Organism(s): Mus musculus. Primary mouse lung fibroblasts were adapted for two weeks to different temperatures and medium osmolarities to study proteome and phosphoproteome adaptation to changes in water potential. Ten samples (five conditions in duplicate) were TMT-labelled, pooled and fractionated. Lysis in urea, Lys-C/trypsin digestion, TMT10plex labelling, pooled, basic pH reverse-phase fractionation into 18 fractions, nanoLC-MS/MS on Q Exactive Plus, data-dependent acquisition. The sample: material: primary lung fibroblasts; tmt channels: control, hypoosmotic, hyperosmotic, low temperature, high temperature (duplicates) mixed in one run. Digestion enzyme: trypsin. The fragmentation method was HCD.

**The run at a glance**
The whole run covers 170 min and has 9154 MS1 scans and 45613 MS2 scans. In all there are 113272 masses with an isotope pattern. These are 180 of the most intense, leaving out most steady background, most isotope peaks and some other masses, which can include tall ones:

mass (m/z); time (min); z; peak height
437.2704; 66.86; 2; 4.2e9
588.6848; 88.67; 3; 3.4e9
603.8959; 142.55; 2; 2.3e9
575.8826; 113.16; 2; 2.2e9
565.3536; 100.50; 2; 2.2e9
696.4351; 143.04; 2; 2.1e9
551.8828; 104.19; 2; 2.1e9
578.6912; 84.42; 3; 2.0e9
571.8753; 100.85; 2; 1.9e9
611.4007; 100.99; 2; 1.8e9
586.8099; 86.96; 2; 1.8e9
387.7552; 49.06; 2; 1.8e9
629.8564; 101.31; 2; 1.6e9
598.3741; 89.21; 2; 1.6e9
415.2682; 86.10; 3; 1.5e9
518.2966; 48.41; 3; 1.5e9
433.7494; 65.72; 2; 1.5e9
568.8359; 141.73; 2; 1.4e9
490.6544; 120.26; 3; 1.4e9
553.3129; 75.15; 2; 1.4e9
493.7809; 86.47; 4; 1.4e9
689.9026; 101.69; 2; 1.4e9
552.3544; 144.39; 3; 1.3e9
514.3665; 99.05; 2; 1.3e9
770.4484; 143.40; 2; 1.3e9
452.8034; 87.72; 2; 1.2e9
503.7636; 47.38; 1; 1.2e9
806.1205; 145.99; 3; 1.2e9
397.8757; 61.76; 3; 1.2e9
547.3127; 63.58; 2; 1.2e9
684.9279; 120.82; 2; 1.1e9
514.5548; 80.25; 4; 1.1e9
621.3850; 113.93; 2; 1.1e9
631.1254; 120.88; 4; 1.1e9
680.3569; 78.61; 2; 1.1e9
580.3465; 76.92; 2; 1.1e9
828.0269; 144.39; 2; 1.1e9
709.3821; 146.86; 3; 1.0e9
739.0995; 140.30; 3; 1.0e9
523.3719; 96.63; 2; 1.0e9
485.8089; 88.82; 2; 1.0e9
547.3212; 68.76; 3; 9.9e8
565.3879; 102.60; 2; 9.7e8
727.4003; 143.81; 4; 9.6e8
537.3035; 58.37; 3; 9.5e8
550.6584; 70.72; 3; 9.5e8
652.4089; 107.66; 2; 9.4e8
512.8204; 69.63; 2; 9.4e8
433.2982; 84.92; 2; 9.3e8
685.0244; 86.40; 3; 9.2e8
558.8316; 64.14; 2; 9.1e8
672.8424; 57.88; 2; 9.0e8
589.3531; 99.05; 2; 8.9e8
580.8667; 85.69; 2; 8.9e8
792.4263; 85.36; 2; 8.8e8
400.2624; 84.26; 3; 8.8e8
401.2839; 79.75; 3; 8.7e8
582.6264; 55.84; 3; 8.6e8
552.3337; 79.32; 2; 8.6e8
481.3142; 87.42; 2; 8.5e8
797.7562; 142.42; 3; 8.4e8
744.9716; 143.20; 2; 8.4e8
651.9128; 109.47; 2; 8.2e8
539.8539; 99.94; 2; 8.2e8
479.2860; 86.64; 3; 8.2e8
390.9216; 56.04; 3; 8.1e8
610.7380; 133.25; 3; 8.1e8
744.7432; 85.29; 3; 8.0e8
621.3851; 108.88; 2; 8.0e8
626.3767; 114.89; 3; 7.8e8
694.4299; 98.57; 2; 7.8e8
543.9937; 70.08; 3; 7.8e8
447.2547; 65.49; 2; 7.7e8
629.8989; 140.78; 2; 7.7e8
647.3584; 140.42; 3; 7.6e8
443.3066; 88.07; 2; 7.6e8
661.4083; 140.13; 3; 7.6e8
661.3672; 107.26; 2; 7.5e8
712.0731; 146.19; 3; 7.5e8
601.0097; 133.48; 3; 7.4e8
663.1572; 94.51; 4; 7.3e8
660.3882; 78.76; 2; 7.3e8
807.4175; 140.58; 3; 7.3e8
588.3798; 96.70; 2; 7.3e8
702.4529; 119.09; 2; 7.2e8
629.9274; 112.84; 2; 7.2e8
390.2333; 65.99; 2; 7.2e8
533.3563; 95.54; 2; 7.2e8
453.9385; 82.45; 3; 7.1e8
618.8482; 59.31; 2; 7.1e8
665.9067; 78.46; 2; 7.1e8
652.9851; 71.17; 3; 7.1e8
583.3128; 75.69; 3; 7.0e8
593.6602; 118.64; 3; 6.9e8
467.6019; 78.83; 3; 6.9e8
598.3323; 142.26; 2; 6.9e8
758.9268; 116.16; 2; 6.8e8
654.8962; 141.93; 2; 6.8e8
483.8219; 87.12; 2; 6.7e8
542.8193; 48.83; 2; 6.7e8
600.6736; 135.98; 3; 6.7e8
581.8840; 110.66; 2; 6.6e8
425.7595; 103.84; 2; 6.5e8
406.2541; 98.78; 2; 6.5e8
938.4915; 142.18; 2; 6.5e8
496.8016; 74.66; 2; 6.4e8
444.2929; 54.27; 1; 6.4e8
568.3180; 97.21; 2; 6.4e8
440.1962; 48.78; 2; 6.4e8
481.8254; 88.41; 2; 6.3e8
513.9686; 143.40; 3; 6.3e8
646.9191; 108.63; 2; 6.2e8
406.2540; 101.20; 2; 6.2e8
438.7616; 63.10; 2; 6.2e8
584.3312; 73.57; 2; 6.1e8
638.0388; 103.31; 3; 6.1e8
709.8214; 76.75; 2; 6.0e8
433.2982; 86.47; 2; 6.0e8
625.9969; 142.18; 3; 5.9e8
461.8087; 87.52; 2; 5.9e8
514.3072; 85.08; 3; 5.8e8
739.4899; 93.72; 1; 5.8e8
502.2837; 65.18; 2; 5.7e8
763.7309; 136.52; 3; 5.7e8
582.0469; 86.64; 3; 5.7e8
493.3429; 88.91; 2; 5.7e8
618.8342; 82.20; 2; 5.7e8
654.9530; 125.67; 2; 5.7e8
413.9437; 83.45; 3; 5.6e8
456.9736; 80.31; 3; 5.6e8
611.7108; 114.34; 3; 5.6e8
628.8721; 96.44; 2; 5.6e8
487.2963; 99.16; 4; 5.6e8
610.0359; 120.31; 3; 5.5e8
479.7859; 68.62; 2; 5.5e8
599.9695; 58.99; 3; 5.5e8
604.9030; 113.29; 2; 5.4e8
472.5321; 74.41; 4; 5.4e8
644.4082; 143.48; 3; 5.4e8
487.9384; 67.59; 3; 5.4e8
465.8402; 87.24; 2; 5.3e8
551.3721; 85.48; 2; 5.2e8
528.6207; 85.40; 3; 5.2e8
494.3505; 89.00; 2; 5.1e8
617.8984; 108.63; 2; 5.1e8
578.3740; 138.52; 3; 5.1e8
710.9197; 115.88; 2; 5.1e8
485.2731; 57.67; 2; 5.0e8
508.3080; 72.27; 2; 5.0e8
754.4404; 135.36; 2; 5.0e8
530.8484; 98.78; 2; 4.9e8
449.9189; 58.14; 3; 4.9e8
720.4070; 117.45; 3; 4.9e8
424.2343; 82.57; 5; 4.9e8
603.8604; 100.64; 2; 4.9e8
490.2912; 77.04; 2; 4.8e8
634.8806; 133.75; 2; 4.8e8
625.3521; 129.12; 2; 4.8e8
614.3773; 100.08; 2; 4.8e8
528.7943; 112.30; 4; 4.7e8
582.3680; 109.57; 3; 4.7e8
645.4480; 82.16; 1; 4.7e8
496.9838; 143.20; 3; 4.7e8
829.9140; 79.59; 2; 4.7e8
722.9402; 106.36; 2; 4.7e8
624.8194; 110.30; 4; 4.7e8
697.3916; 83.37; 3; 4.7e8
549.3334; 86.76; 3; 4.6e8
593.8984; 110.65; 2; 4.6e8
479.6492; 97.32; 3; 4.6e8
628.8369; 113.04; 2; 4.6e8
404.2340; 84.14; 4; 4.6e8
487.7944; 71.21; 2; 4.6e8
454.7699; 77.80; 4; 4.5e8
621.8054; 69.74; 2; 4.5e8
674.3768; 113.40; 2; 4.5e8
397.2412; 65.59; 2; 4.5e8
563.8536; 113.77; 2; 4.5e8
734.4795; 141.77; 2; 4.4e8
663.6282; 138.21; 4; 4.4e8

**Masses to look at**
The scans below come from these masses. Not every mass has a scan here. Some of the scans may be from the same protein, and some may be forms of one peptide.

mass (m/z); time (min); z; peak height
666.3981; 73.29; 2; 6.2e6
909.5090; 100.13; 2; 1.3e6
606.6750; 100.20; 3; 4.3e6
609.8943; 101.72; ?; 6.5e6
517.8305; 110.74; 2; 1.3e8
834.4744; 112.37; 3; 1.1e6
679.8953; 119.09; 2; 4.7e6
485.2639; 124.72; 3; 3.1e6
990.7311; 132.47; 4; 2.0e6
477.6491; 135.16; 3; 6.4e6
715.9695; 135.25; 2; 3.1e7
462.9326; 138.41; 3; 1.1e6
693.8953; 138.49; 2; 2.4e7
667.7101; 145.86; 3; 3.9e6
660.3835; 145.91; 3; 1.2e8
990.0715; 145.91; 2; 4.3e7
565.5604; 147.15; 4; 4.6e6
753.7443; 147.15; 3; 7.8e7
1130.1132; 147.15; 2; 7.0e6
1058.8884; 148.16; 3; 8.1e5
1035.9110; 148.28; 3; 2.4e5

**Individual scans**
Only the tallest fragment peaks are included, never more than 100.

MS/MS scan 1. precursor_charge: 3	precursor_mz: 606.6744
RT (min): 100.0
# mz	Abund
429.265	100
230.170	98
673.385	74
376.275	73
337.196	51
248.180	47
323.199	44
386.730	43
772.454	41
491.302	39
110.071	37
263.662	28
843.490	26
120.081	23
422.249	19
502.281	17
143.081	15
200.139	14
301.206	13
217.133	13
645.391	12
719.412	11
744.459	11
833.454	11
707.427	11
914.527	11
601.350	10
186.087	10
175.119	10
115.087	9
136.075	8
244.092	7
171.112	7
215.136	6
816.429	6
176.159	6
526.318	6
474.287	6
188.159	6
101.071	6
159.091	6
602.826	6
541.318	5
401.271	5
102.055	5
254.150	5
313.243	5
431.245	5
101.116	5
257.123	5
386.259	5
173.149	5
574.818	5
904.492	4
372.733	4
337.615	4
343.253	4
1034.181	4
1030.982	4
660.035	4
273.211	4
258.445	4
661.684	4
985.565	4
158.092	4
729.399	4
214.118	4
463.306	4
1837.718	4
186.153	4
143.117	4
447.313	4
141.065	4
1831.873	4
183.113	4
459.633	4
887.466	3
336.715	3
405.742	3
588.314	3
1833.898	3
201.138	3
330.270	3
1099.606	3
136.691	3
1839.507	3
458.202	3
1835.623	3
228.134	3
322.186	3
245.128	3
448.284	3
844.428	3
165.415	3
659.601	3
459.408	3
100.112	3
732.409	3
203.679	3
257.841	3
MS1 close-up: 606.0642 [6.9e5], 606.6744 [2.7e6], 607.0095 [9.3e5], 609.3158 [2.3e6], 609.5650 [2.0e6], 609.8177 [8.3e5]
First choice: (tmt)-AQPFVAAANIDDK(tmt), 0.99
Fragment annotation: {"101.071": "immonium Q", "120.081": "immonium F", "214.118": "int. AAA", "230.170": "whole tag", "257.123": "int. AAN", "273.211": "a1", "301.206": "b1", "376.275": "y1", "401.271": "a2", "429.265": "b2", "491.302": "y2", "526.318": "b3", "588.314": "y3-H2O", "645.391": "a4", "673.385": "b4", "719.412": "y4", "744.459": "a5", "772.454": "b5", "816.429": "y5-NH3", "833.454": "y5", "843.490": "b6", "887.466": "y6-NH3", "904.492": "y6", "914.527": "b7", "985.565": "b8", "1099.606": "b9"}

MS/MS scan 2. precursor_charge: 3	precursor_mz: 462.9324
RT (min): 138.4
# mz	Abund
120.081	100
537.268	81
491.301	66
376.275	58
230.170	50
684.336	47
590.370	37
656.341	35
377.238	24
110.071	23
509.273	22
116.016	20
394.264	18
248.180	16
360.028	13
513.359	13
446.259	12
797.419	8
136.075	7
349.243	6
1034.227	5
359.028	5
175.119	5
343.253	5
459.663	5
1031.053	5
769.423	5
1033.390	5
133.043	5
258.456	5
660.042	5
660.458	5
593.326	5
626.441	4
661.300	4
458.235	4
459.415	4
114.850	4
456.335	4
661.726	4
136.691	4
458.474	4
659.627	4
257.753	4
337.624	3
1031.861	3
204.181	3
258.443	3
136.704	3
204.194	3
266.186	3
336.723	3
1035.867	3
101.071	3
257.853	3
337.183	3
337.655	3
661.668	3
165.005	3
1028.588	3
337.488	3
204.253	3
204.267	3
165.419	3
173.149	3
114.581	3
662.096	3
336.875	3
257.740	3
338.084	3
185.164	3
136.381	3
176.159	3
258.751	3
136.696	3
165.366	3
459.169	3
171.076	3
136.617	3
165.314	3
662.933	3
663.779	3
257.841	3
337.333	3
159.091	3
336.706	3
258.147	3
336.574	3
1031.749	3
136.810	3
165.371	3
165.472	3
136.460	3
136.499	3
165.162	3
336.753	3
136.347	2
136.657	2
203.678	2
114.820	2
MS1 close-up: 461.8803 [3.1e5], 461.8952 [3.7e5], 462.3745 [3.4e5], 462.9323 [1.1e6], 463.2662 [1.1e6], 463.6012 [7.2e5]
First choice: (tmt)-FC(cam)FLVDK(tmt), 0.98
Fragment annotation: {"120.081": "immonium F", "133.043": "immonium C(cam)", "230.170": "whole tag", "349.243": "a1", "376.275": "y1", "377.238": "b1", "491.301": "y2", "509.273": "a2", "537.268": "b2", "590.370": "y3", "656.341": "a3", "684.336": "b3", "769.423": "a4", "797.419": "b4"}

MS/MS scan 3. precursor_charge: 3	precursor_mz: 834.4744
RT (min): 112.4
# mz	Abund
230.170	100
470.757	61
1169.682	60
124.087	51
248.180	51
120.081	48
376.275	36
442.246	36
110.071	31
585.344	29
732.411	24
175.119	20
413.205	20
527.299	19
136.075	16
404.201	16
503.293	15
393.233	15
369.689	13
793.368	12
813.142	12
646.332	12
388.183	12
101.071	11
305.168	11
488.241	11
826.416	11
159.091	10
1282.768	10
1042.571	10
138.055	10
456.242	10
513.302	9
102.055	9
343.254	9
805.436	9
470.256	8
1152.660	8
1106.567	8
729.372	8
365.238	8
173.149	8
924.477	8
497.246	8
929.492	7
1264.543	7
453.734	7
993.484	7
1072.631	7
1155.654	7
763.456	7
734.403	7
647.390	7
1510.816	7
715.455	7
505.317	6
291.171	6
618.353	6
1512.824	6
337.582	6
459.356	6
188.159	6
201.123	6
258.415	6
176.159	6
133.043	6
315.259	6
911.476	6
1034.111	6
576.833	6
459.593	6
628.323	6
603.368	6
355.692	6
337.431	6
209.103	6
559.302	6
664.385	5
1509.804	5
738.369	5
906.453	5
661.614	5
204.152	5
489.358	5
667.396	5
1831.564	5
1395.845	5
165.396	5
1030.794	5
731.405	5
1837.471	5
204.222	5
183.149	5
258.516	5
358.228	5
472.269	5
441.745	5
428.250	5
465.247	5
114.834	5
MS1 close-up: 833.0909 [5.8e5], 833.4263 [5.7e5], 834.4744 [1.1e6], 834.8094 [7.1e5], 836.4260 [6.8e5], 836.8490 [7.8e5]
First choice: (tmt)-GNGTSM(ox)ISLIIPPK(tmt)DQISR, 0.99
Fragment annotation: {"101.071": "immonium Q", "175.119": "y1", "230.170": "whole tag", "503.293": "y4", "559.302": "b4", "576.833": "y8-NH3++", "585.344": "y8++", "628.323": "b5-H2O", "646.332": "b5", "729.372": "b6-CH4SO", "793.368": "b6", "813.142": "parent-CH4SO+++", "906.453": "b7", "929.492": "b8-CH4SO", "993.484": "b8", "1042.571": "b9-CH4SO", "1072.631": "y7", "1106.567": "b9", "1152.660": "y8-NH3", "1155.654": "b10-CH4SO", "1169.682": "y8", "1282.768": "y9", "1395.845": "y10", "1509.804": "b13-NH3", "1510.816": "b13-NH3 iso1"}

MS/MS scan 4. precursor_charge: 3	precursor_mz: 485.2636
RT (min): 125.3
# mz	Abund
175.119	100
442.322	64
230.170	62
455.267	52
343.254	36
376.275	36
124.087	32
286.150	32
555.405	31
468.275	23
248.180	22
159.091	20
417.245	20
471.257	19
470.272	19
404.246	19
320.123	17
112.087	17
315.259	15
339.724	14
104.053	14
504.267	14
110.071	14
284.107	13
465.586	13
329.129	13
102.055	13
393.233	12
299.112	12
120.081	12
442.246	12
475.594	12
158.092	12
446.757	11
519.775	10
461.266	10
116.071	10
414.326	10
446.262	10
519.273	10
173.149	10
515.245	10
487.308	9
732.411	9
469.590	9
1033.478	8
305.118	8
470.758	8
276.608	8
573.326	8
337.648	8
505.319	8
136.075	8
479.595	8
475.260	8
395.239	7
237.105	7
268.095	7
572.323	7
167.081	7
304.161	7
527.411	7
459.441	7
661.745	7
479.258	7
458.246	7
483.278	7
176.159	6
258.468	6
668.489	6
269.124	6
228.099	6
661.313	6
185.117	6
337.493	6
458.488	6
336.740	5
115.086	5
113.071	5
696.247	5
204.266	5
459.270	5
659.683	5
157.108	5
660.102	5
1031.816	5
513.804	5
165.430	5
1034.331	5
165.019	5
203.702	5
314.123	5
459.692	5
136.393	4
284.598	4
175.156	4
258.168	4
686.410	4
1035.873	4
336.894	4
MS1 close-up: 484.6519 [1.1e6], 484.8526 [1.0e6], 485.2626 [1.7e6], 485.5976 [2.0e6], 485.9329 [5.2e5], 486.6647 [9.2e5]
First choice: none found

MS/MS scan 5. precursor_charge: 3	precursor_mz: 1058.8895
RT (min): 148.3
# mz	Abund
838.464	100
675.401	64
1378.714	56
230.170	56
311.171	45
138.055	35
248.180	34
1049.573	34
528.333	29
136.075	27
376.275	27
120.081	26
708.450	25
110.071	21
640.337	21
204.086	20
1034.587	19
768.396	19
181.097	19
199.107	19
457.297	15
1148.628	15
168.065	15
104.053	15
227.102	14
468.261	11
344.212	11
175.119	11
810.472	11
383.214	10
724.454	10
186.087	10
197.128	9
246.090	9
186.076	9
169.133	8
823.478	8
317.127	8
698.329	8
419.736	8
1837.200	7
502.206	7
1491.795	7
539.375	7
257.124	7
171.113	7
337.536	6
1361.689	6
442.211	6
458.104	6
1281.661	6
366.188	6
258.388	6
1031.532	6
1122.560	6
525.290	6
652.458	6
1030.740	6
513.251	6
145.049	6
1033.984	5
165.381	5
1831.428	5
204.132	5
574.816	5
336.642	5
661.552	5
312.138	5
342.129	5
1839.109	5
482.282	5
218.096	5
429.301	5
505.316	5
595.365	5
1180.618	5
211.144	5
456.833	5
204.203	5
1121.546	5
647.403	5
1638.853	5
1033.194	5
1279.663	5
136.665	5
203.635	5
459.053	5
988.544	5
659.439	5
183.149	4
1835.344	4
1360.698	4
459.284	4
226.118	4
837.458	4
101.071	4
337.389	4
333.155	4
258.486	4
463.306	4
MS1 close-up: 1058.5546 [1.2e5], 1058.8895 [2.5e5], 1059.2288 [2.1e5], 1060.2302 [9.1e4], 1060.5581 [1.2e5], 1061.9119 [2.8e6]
First choice: (tmt)-NLAFYPVNMANAFLPTMPEDLLVHAR at M+1, 0.99
Fragment annotation: {"104.053": "immonium M", "110.071": "immonium H", "120.081": "immonium F", "136.075": "immonium Y", "169.133": "int. PV-CO", "171.113": "int. PT-CO", "175.119": "y1", "181.097": "int. PT-H2O", "183.149": "int. LP-CO", "186.087": "int. AN", "197.128": "int. PV", "199.107": "int. PT", "211.144": "int. LP", "218.096": "int. NM-CO", "227.102": "int. PE", "230.170": "whole tag", "246.090": "int. NM", "257.124": "int. ANA", "311.171": "int. PVN", "317.127": "int. NMA", "333.155": "int. NAF", "342.129": "int. PED", "344.212": "b1", "366.188": "y3-NH3", "383.214": "y3", "429.301": "a2", "442.211": "int. PVNM", "457.297": "b2", "482.282": "y4", "513.251": "int. PVNMA", "525.290": "y9++", "528.333": "b3", "595.365": "y5", "647.403": "a4", "675.401": "b4", "708.450": "y6", "810.472": "a5", "823.478": "y7", "838.464": "b5", "1034.587": "b7", "1049.573": "y9", "1148.628": "b8", "1180.618": "y10", "1279.663": "b9", "1281.661": "y11", "1360.698": "y12-H2O", "1361.689": "y12-NH3", "1378.714": "y12", "1491.795": "y13", "1638.853": "y14"}

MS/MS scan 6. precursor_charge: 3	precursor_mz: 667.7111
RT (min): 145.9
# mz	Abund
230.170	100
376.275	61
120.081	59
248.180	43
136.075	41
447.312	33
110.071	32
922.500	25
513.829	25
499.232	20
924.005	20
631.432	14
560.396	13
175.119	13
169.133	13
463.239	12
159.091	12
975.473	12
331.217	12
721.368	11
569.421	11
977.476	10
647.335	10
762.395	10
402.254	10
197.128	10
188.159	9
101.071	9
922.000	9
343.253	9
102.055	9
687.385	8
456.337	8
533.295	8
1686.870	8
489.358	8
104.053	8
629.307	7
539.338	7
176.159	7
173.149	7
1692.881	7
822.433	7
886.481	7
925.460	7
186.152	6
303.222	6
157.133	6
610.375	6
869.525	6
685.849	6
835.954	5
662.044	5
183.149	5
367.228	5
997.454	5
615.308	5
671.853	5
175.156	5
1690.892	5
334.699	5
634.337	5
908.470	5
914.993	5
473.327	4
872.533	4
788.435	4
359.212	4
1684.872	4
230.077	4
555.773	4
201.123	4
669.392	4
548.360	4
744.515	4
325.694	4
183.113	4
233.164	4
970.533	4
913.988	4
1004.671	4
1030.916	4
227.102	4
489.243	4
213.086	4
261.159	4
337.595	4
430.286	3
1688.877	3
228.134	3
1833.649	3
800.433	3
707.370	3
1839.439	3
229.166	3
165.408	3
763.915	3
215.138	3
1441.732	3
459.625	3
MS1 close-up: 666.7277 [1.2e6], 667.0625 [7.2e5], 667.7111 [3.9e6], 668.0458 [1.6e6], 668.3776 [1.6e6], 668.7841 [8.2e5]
First choice: (tmt)-TAMNVNDLFLAIAK(tmt) and a sodium ion in place of a proton (+21.982 Da), position not fixed by the fragments, 0.90
Fragment annotation: {"104.053": "immonium M", "120.081": "immonium F", "230.170": "whole tag", "303.222": "a1", "331.217": "b1", "376.275": "y1", "402.254": "b2", "430.286": "y2-NH3", "447.312": "y2", "533.295": "b3", "560.396": "y3", "631.432": "y4", "647.335": "b4", "744.515": "y5", "800.433": "y12++", "835.954": "y13++", "997.454": "b7", "1004.671": "y7", "1441.732": "b11"}

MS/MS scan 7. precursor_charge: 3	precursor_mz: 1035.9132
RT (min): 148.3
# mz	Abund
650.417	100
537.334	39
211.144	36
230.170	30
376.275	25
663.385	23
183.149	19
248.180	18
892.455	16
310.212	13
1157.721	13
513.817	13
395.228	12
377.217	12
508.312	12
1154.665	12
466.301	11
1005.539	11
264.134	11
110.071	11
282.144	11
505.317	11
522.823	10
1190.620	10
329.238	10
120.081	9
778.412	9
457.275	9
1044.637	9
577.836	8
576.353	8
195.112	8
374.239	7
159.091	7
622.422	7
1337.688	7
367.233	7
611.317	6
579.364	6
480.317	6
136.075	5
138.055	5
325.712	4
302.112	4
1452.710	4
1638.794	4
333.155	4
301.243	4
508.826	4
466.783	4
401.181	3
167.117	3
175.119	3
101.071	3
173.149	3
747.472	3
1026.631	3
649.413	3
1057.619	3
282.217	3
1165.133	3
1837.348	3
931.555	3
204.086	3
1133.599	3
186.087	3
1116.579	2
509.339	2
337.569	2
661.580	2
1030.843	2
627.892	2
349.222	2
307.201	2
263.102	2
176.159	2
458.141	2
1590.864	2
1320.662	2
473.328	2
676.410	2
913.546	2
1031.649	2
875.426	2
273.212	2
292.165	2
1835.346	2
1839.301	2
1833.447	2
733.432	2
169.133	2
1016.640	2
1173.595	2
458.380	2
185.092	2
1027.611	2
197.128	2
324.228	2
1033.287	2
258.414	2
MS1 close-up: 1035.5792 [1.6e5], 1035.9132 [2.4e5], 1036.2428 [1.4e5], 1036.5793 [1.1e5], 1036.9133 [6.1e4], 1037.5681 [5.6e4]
First choice: (tmt)-VHALPPSLIPLVWDFGQLNDSAEK(tmt) at M+1, 0.99
Fragment annotation: {"101.071": "immonium Q", "110.071": "immonium H", "120.081": "immonium F", "159.091": "immonium W", "167.117": "int. PP-CO", "183.149": "int. LP-CO", "185.092": "int. PS", "186.087": "int. GQ", "195.112": "int. PP", "211.144": "int. LP", "230.170": "whole tag", "263.102": "int. DF", "264.134": "int. PPS-H2O", "282.144": "int. PPS", "301.243": "a1", "302.112": "int. WD", "310.212": "int. PLV", "324.228": "int. LIP", "325.712": "b4++", "329.238": "b1", "333.155": "int. FGQ", "374.239": "b5++", "376.275": "y1", "395.228": "int. LPPS", "401.181": "int. VWD", "457.275": "b7-H2O++", "466.301": "b2", "505.317": "y2", "508.312": "int. PPSLI", "509.339": "a3", "513.817": "b8-H2O++", "522.823": "b8++", "537.334": "b3", "576.353": "y3", "579.364": "b9++", "611.317": "int. PLVWD", "622.422": "a4", "627.892": "b10++", "650.417": "b4", "663.385": "y4", "747.472": "b5", "778.412": "y5", "875.426": "y6-NH3", "892.455": "y6", "913.546": "b7-H2O", "931.555": "b7", "1005.539": "y7", "1016.640": "a8", "1026.631": "b8-H2O", "1044.637": "b8", "1116.579": "y8-NH3", "1133.599": "y8", "1157.721": "b9", "1173.595": "y9-NH3", "1190.620": "y9", "1320.662": "y10-NH3", "1337.688": "y10", "1452.710": "y11", "1638.794": "y12"}

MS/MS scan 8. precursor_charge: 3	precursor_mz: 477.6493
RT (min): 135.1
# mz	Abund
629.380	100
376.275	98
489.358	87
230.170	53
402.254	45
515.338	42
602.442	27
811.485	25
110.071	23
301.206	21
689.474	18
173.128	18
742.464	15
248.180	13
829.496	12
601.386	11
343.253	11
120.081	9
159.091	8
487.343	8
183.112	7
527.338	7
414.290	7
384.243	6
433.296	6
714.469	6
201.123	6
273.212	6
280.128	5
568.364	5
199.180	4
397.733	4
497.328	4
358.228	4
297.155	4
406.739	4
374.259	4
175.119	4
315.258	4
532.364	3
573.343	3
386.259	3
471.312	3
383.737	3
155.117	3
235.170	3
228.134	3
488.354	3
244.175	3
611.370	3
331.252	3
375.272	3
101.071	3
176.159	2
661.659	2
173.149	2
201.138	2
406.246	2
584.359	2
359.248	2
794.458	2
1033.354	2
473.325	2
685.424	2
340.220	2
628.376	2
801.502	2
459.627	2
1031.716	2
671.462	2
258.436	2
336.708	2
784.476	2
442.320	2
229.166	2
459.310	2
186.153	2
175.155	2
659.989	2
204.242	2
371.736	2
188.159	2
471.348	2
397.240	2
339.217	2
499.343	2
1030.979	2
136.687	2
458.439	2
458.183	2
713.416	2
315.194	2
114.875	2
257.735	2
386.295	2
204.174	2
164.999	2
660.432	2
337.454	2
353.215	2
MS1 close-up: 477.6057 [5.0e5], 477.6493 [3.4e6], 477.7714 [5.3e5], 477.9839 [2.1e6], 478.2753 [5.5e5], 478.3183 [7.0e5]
First choice: (tmt)-ATLNLSLLK(tmt), 0.99
Fragment annotation: {"173.128": "int. LS-CO", "183.112": "int. LS-H2O", "201.123": "int. LS", "228.134": "int. LN", "230.170": "whole tag", "273.212": "a1", "301.206": "b1", "359.248": "y1-NH3", "374.259": "a2", "376.275": "y1", "384.243": "b2-H2O", "402.254": "b2", "471.348": "y2-H2O", "487.343": "a3", "489.358": "y2", "497.328": "b3-H2O", "515.338": "b3", "601.386": "a4", "602.442": "y3", "611.370": "b4-H2O", "629.380": "b4", "671.462": "y4-H2O", "689.474": "y4", "714.469": "a5", "742.464": "b5", "801.502": "a6", "811.485": "b6-H2O", "829.496": "b6"}

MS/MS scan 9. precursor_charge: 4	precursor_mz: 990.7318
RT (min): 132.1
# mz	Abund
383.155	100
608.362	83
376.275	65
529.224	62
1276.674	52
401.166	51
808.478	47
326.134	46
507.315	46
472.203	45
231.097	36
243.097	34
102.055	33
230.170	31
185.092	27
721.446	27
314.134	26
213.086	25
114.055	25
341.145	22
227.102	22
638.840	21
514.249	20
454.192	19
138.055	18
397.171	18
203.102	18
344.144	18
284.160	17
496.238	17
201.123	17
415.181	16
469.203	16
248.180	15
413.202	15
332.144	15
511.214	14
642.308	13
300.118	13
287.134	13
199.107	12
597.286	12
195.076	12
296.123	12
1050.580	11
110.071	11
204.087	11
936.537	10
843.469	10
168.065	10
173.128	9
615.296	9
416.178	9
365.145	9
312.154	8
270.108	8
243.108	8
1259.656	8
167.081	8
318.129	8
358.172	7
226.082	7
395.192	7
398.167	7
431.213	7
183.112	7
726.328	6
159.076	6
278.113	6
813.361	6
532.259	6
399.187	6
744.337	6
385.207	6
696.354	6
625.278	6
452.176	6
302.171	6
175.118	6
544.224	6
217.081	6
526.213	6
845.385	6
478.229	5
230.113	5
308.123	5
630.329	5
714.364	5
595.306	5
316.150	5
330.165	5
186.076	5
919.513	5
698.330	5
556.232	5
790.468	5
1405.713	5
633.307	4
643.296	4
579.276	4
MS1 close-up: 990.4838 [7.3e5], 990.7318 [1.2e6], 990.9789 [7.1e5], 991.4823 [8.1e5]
First choice: not identified

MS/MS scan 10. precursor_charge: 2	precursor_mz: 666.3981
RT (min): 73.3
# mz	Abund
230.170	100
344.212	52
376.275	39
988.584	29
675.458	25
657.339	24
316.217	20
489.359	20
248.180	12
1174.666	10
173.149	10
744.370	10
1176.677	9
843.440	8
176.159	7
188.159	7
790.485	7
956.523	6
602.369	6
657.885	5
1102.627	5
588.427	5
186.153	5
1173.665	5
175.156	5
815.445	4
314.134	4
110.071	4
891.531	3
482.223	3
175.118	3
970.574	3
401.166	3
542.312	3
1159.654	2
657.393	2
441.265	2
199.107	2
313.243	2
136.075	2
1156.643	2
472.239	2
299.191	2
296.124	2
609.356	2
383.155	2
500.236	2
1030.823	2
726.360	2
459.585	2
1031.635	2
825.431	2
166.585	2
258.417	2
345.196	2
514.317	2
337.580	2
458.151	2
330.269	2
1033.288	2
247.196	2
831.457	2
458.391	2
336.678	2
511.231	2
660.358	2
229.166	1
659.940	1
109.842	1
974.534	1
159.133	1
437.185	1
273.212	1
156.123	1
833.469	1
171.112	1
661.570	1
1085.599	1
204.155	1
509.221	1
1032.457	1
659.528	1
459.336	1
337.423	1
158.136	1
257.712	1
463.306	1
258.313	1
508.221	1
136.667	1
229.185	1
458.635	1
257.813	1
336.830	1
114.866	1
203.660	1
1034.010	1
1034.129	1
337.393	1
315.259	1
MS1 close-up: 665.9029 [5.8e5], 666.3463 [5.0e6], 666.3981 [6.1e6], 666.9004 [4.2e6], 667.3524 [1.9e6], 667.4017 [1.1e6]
First choice: (tmt)-NPTDSVLK(tmt), 0.99
Fragment annotation: {"171.112": "int. PT-CO", "199.107": "int. PT", "230.170": "whole tag", "296.124": "int. PTD-H2O", "314.134": "int. PTD", "316.217": "a1", "344.212": "b1", "376.275": "y1", "401.166": "int. PTDS", "441.265": "b2", "489.359": "y2", "500.236": "int. PTDSV", "514.317": "a3", "542.312": "b3", "588.427": "y3", "657.339": "b4", "657.393": "parent-H2O++", "657.885": "parent-NH3++", "675.458": "y4", "726.360": "b5-H2O", "744.370": "b5", "790.485": "y5", "815.445": "a6", "825.431": "b6-H2O", "843.440": "b6", "891.531": "y6", "956.523": "b7", "970.574": "y7-H2O", "988.584": "y7"}

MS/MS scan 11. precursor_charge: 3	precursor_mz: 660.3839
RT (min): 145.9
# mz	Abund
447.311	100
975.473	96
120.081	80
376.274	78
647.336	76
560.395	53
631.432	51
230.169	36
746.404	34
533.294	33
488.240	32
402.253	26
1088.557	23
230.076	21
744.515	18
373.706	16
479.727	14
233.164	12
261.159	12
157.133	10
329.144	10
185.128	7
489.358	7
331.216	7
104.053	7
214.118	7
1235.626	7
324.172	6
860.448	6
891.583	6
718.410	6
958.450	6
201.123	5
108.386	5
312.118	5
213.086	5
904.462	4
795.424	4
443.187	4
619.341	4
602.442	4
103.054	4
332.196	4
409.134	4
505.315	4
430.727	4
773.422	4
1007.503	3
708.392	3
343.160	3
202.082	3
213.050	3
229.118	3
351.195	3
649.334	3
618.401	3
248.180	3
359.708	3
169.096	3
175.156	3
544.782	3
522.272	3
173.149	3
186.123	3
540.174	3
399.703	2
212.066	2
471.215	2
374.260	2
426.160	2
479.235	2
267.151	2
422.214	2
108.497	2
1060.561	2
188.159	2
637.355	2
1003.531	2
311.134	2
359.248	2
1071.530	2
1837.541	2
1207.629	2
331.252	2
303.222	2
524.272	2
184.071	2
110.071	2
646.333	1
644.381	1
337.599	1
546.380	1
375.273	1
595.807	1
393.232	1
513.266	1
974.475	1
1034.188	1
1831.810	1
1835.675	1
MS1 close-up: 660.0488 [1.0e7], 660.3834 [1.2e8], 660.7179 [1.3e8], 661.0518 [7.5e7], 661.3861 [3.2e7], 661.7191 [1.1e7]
Compared with scan 6, this peptide measures about 21.98 Da lighter. The peaks in common include scan 6's b2, b3, b4, y1, y2, y3, y4 and y5. Moved by the same mass: that scan's b7 to 975.473.
First choice: (tmt)-TAMNVNDLFLAIAK(tmt), 0.99
Fragment annotation: {"104.053": "immonium M", "120.081": "immonium F", "157.133": "int. LA-CO", "185.128": "int. LA", "186.123": "int. NV-CO", "201.123": "int. DL-CO", "202.082": "int. ND-CO", "214.118": "int. NV", "229.118": "int. DL", "230.076": "int. ND", "230.169": "whole tag", "233.164": "int. LF-CO", "261.159": "int. LF", "303.222": "a1", "329.144": "int. VND", "331.216": "b1", "332.196": "int. FLA", "343.160": "int. NDL", "359.248": "y1-NH3", "374.260": "a2", "376.274": "y1", "402.253": "b2", "443.187": "int. NVND", "447.311": "y2", "533.294": "b3", "560.395": "y3", "619.341": "a4", "631.432": "y4", "647.336": "b4", "718.410": "a5", "744.515": "y5", "746.404": "b5", "860.448": "b6", "891.583": "y6", "958.450": "b7-NH3", "975.473": "b7", "1060.561": "a8", "1071.530": "b8-NH3", "1088.557": "b8", "1207.629": "a9", "1235.626": "b9"}

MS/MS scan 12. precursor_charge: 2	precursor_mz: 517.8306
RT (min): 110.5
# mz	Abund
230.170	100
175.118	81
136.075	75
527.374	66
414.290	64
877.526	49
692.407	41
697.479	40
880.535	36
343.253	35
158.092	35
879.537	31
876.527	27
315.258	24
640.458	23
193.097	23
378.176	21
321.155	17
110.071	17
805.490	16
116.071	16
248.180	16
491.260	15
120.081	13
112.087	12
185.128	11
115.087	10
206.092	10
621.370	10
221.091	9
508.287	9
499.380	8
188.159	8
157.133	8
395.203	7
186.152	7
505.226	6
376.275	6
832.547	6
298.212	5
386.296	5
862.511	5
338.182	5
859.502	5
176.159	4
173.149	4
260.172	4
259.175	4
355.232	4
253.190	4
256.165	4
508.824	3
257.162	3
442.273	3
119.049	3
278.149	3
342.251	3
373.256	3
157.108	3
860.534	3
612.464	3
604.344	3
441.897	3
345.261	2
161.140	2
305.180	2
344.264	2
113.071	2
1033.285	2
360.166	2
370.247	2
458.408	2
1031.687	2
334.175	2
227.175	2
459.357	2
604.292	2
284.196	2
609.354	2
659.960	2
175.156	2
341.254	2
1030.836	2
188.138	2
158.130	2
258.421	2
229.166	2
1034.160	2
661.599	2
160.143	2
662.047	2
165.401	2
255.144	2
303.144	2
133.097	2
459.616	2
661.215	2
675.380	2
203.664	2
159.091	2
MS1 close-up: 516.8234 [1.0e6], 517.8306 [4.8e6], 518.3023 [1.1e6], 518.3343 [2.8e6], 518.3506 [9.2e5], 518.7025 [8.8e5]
First choice: (tmt)-IAILGYR, 0.80 / (tmt)-LAILGYR, 0.20
Fragment annotation, assuming the first: {"112.087": "immonium R-NH3", "136.075": "immonium Y", "157.108": "y1-H2O", "157.133": "int. AI-CO", "158.092": "y1-NH3", "175.118": "y1", "185.128": "int. AI", "193.097": "int. GY-CO", "221.091": "int. GY", "227.175": "int. IL", "230.170": "whole tag", "284.196": "int. ILG", "298.212": "int. AIL", "315.258": "a1", "321.155": "y2-NH3", "334.175": "int. LGY", "338.182": "y2", "343.253": "b1", "355.232": "int. AILG", "378.176": "y3-NH3", "386.296": "a2", "395.203": "y3", "414.290": "b2", "491.260": "y4-NH3", "499.380": "a3", "508.287": "y4", "508.824": "parent-H2O++", "527.374": "b3", "604.344": "y5-NH3", "612.464": "a4", "621.370": "y5", "640.458": "b4", "675.380": "y6-NH3", "692.407": "y6", "697.479": "b5", "832.547": "a6", "860.534": "b6"}

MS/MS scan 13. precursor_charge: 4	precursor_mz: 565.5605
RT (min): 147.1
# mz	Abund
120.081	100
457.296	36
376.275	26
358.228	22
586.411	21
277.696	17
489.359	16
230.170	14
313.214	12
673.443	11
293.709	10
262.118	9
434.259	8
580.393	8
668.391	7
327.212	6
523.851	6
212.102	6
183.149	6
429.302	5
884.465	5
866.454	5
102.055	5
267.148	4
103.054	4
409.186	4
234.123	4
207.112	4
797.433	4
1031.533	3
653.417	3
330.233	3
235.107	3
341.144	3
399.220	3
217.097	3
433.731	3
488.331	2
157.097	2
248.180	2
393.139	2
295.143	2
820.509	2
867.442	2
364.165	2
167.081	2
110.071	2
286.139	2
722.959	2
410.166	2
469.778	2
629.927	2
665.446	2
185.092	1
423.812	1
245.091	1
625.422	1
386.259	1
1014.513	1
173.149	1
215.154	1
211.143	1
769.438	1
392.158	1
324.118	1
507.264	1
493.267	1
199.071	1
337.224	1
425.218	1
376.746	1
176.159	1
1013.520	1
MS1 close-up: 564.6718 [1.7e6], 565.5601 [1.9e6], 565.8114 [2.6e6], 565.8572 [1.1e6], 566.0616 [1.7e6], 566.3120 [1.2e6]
First choice: (tmt)-QVPNESFFNFFSPLK(tmt), 0.99
Fragment annotation: {"102.055": "immonium E", "120.081": "immonium F", "157.097": "int. SP-CO", "167.081": "int. SP-H2O", "183.149": "int. PL-CO", "185.092": "int. SP", "207.112": "int. SF-CO", "211.143": "int. PL", "212.102": "int. PN", "217.097": "int. SF-H2O", "230.170": "whole tag", "234.123": "int. FN-CO", "235.107": "int. SF", "262.118": "int. FN", "267.148": "int. FF-CO", "293.709": "y3++", "295.143": "int. FF", "330.233": "a1", "337.224": "y4++", "341.144": "int. PNE", "358.228": "b1", "376.275": "y1", "409.186": "int. FFN", "429.302": "a2", "457.296": "b2", "489.359": "y2", "586.411": "y3", "668.391": "b4", "673.443": "y4", "769.438": "a5", "797.433": "b5", "820.509": "y5", "866.454": "b6-H2O", "867.442": "b6-NH3", "884.465": "b6", "1013.520": "b7-H2O", "1014.513": "b7-NH3", "1031.533": "b7"}

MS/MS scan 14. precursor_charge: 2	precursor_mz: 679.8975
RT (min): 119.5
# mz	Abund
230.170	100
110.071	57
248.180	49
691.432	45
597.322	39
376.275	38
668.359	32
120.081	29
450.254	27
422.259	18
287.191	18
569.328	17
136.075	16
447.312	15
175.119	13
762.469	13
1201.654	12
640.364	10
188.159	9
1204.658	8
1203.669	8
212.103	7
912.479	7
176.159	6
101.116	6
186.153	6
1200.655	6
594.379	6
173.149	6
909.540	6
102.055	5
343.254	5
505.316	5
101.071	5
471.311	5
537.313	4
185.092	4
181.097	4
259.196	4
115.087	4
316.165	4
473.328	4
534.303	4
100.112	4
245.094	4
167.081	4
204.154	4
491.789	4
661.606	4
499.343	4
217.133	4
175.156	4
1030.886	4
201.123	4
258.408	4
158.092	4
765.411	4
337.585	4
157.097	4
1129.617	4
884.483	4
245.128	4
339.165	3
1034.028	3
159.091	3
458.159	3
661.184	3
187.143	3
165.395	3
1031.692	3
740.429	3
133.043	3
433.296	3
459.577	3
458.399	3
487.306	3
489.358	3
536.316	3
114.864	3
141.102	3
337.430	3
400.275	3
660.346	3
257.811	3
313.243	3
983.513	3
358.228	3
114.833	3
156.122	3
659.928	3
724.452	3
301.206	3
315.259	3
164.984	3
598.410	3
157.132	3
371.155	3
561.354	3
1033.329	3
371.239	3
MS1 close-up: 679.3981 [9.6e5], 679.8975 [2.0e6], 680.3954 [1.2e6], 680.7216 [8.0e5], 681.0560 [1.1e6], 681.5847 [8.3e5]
First choice: (tmt)-GYFAPFAK(tmt), 0.99
Fragment annotation: {"120.081": "immonium F", "136.075": "immonium Y", "230.170": "whole tag", "259.196": "a1", "287.191": "b1", "316.165": "int. FAP", "376.275": "y1", "422.259": "a2", "447.312": "y2", "450.254": "b2", "569.328": "a3", "594.379": "y3", "597.322": "b3", "640.364": "a4", "668.359": "b4", "691.432": "y4", "762.469": "y5", "765.411": "b5", "884.483": "a6", "909.540": "y6", "912.479": "b6", "983.513": "b7"}

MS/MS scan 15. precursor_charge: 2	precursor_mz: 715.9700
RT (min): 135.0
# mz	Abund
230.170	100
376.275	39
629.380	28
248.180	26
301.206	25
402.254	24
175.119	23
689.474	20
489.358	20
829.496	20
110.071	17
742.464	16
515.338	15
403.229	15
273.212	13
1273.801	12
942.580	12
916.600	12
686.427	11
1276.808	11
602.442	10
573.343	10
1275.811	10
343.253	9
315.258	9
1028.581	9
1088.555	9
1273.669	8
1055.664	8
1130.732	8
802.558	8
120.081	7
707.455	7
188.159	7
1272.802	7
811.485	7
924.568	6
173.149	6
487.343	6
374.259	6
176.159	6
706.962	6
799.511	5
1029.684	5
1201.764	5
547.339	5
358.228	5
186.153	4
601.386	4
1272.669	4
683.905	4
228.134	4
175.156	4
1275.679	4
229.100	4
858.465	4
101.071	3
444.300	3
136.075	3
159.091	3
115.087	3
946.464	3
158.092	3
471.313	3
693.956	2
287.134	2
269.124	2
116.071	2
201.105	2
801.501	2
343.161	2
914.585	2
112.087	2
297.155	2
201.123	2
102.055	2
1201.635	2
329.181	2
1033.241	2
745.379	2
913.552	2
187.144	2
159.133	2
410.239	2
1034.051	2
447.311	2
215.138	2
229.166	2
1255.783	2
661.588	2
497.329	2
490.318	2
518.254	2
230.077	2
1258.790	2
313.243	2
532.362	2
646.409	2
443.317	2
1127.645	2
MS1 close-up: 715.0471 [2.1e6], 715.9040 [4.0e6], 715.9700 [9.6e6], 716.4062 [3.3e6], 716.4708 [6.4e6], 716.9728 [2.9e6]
The same neutral mass as scan 8, at another charge and at about the same time. The peaks in common include scan 8's b3, b4, b5, b6, y1, y2, y3 and y4.
First choice: (tmt)-ATLNLSLLK(tmt), 0.99
Fragment annotation: {"187.144": "int. TL-CO", "201.123": "int. LS", "215.138": "int. TL", "228.134": "int. LN", "230.170": "whole tag", "273.212": "a1", "301.206": "b1", "329.181": "int. TLN", "374.259": "a2", "376.275": "y1", "402.254": "b2", "487.343": "a3", "489.358": "y2", "497.329": "b3-H2O", "515.338": "b3", "601.386": "a4", "602.442": "y3", "629.380": "b4", "689.474": "y4", "706.962": "parent-H2O++", "707.455": "parent-NH3++", "742.464": "b5", "801.501": "a6", "802.558": "y5", "811.485": "b6-H2O", "829.496": "b6", "914.585": "a7", "916.600": "y6", "924.568": "b7-H2O", "942.580": "b7", "1029.684": "y7", "1055.664": "b8", "1130.732": "y8"}

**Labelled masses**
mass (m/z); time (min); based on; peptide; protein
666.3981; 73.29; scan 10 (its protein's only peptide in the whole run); (tmt)-NPTDSVLK(tmt); Nek1 (rests on one peptide)
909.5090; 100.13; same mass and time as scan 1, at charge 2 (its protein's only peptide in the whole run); (tmt)-AQPFVAAANIDDK(tmt); Pdlim3 (rests on one peptide)
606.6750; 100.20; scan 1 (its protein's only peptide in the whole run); (tmt)-AQPFVAAANIDDK(tmt); Pdlim3 (rests on one peptide)
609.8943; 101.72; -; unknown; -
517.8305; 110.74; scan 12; (tmt)-IAILGYR (I or L uncertain); Rheb (or a close relative)
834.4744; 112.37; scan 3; (tmt)-GNGTSM(ox)ISLIIPPK(tmt)DQISR; Etf1
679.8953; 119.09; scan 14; (tmt)-GYFAPFAK(tmt); Rnf213
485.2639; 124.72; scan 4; unknown; -
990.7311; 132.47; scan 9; unknown; -
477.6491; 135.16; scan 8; (tmt)-ATLNLSLLK(tmt); Tst
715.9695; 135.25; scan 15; (tmt)-ATLNLSLLK(tmt); Tst
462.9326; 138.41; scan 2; (tmt)-FC(cam)FLVDK(tmt); Baiap2l1
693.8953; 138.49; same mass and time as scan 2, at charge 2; (tmt)-FC(cam)FLVDK(tmt); Baiap2l1
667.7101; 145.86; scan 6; (tmt)-TAMNVNDLFLAIAK(tmt) with a sodium ion in place of a proton (+21.982 Da); the site is not settled; Rab5b
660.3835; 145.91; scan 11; (tmt)-TAMNVNDLFLAIAK(tmt); Rab5b
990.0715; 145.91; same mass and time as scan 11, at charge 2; (tmt)-TAMNVNDLFLAIAK(tmt); Rab5b
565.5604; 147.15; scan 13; (tmt)-QVPNESFFNFFSPLK(tmt); Nap1l4
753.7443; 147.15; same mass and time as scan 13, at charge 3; (tmt)-QVPNESFFNFFSPLK(tmt); Nap1l4
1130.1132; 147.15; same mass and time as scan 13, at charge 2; (tmt)-QVPNESFFNFFSPLK(tmt); Nap1l4
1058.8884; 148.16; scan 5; (tmt)-NLAFYPVNMANAFLPTMPEDLLVHAR at M+1; Rnf213
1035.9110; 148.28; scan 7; (tmt)-VHALPPSLIPLVWDFGQLNDSAEK(tmt) at M+1; Rnf213

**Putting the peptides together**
- Scans 5, 7 and 14: 3 peptides of E3 ubiquitin-protein ligase RNF213 (Rnf213, E9Q555). These scans cover residues 2529-2552, 2891-2898 and 4413-4438 of its 5148 residues.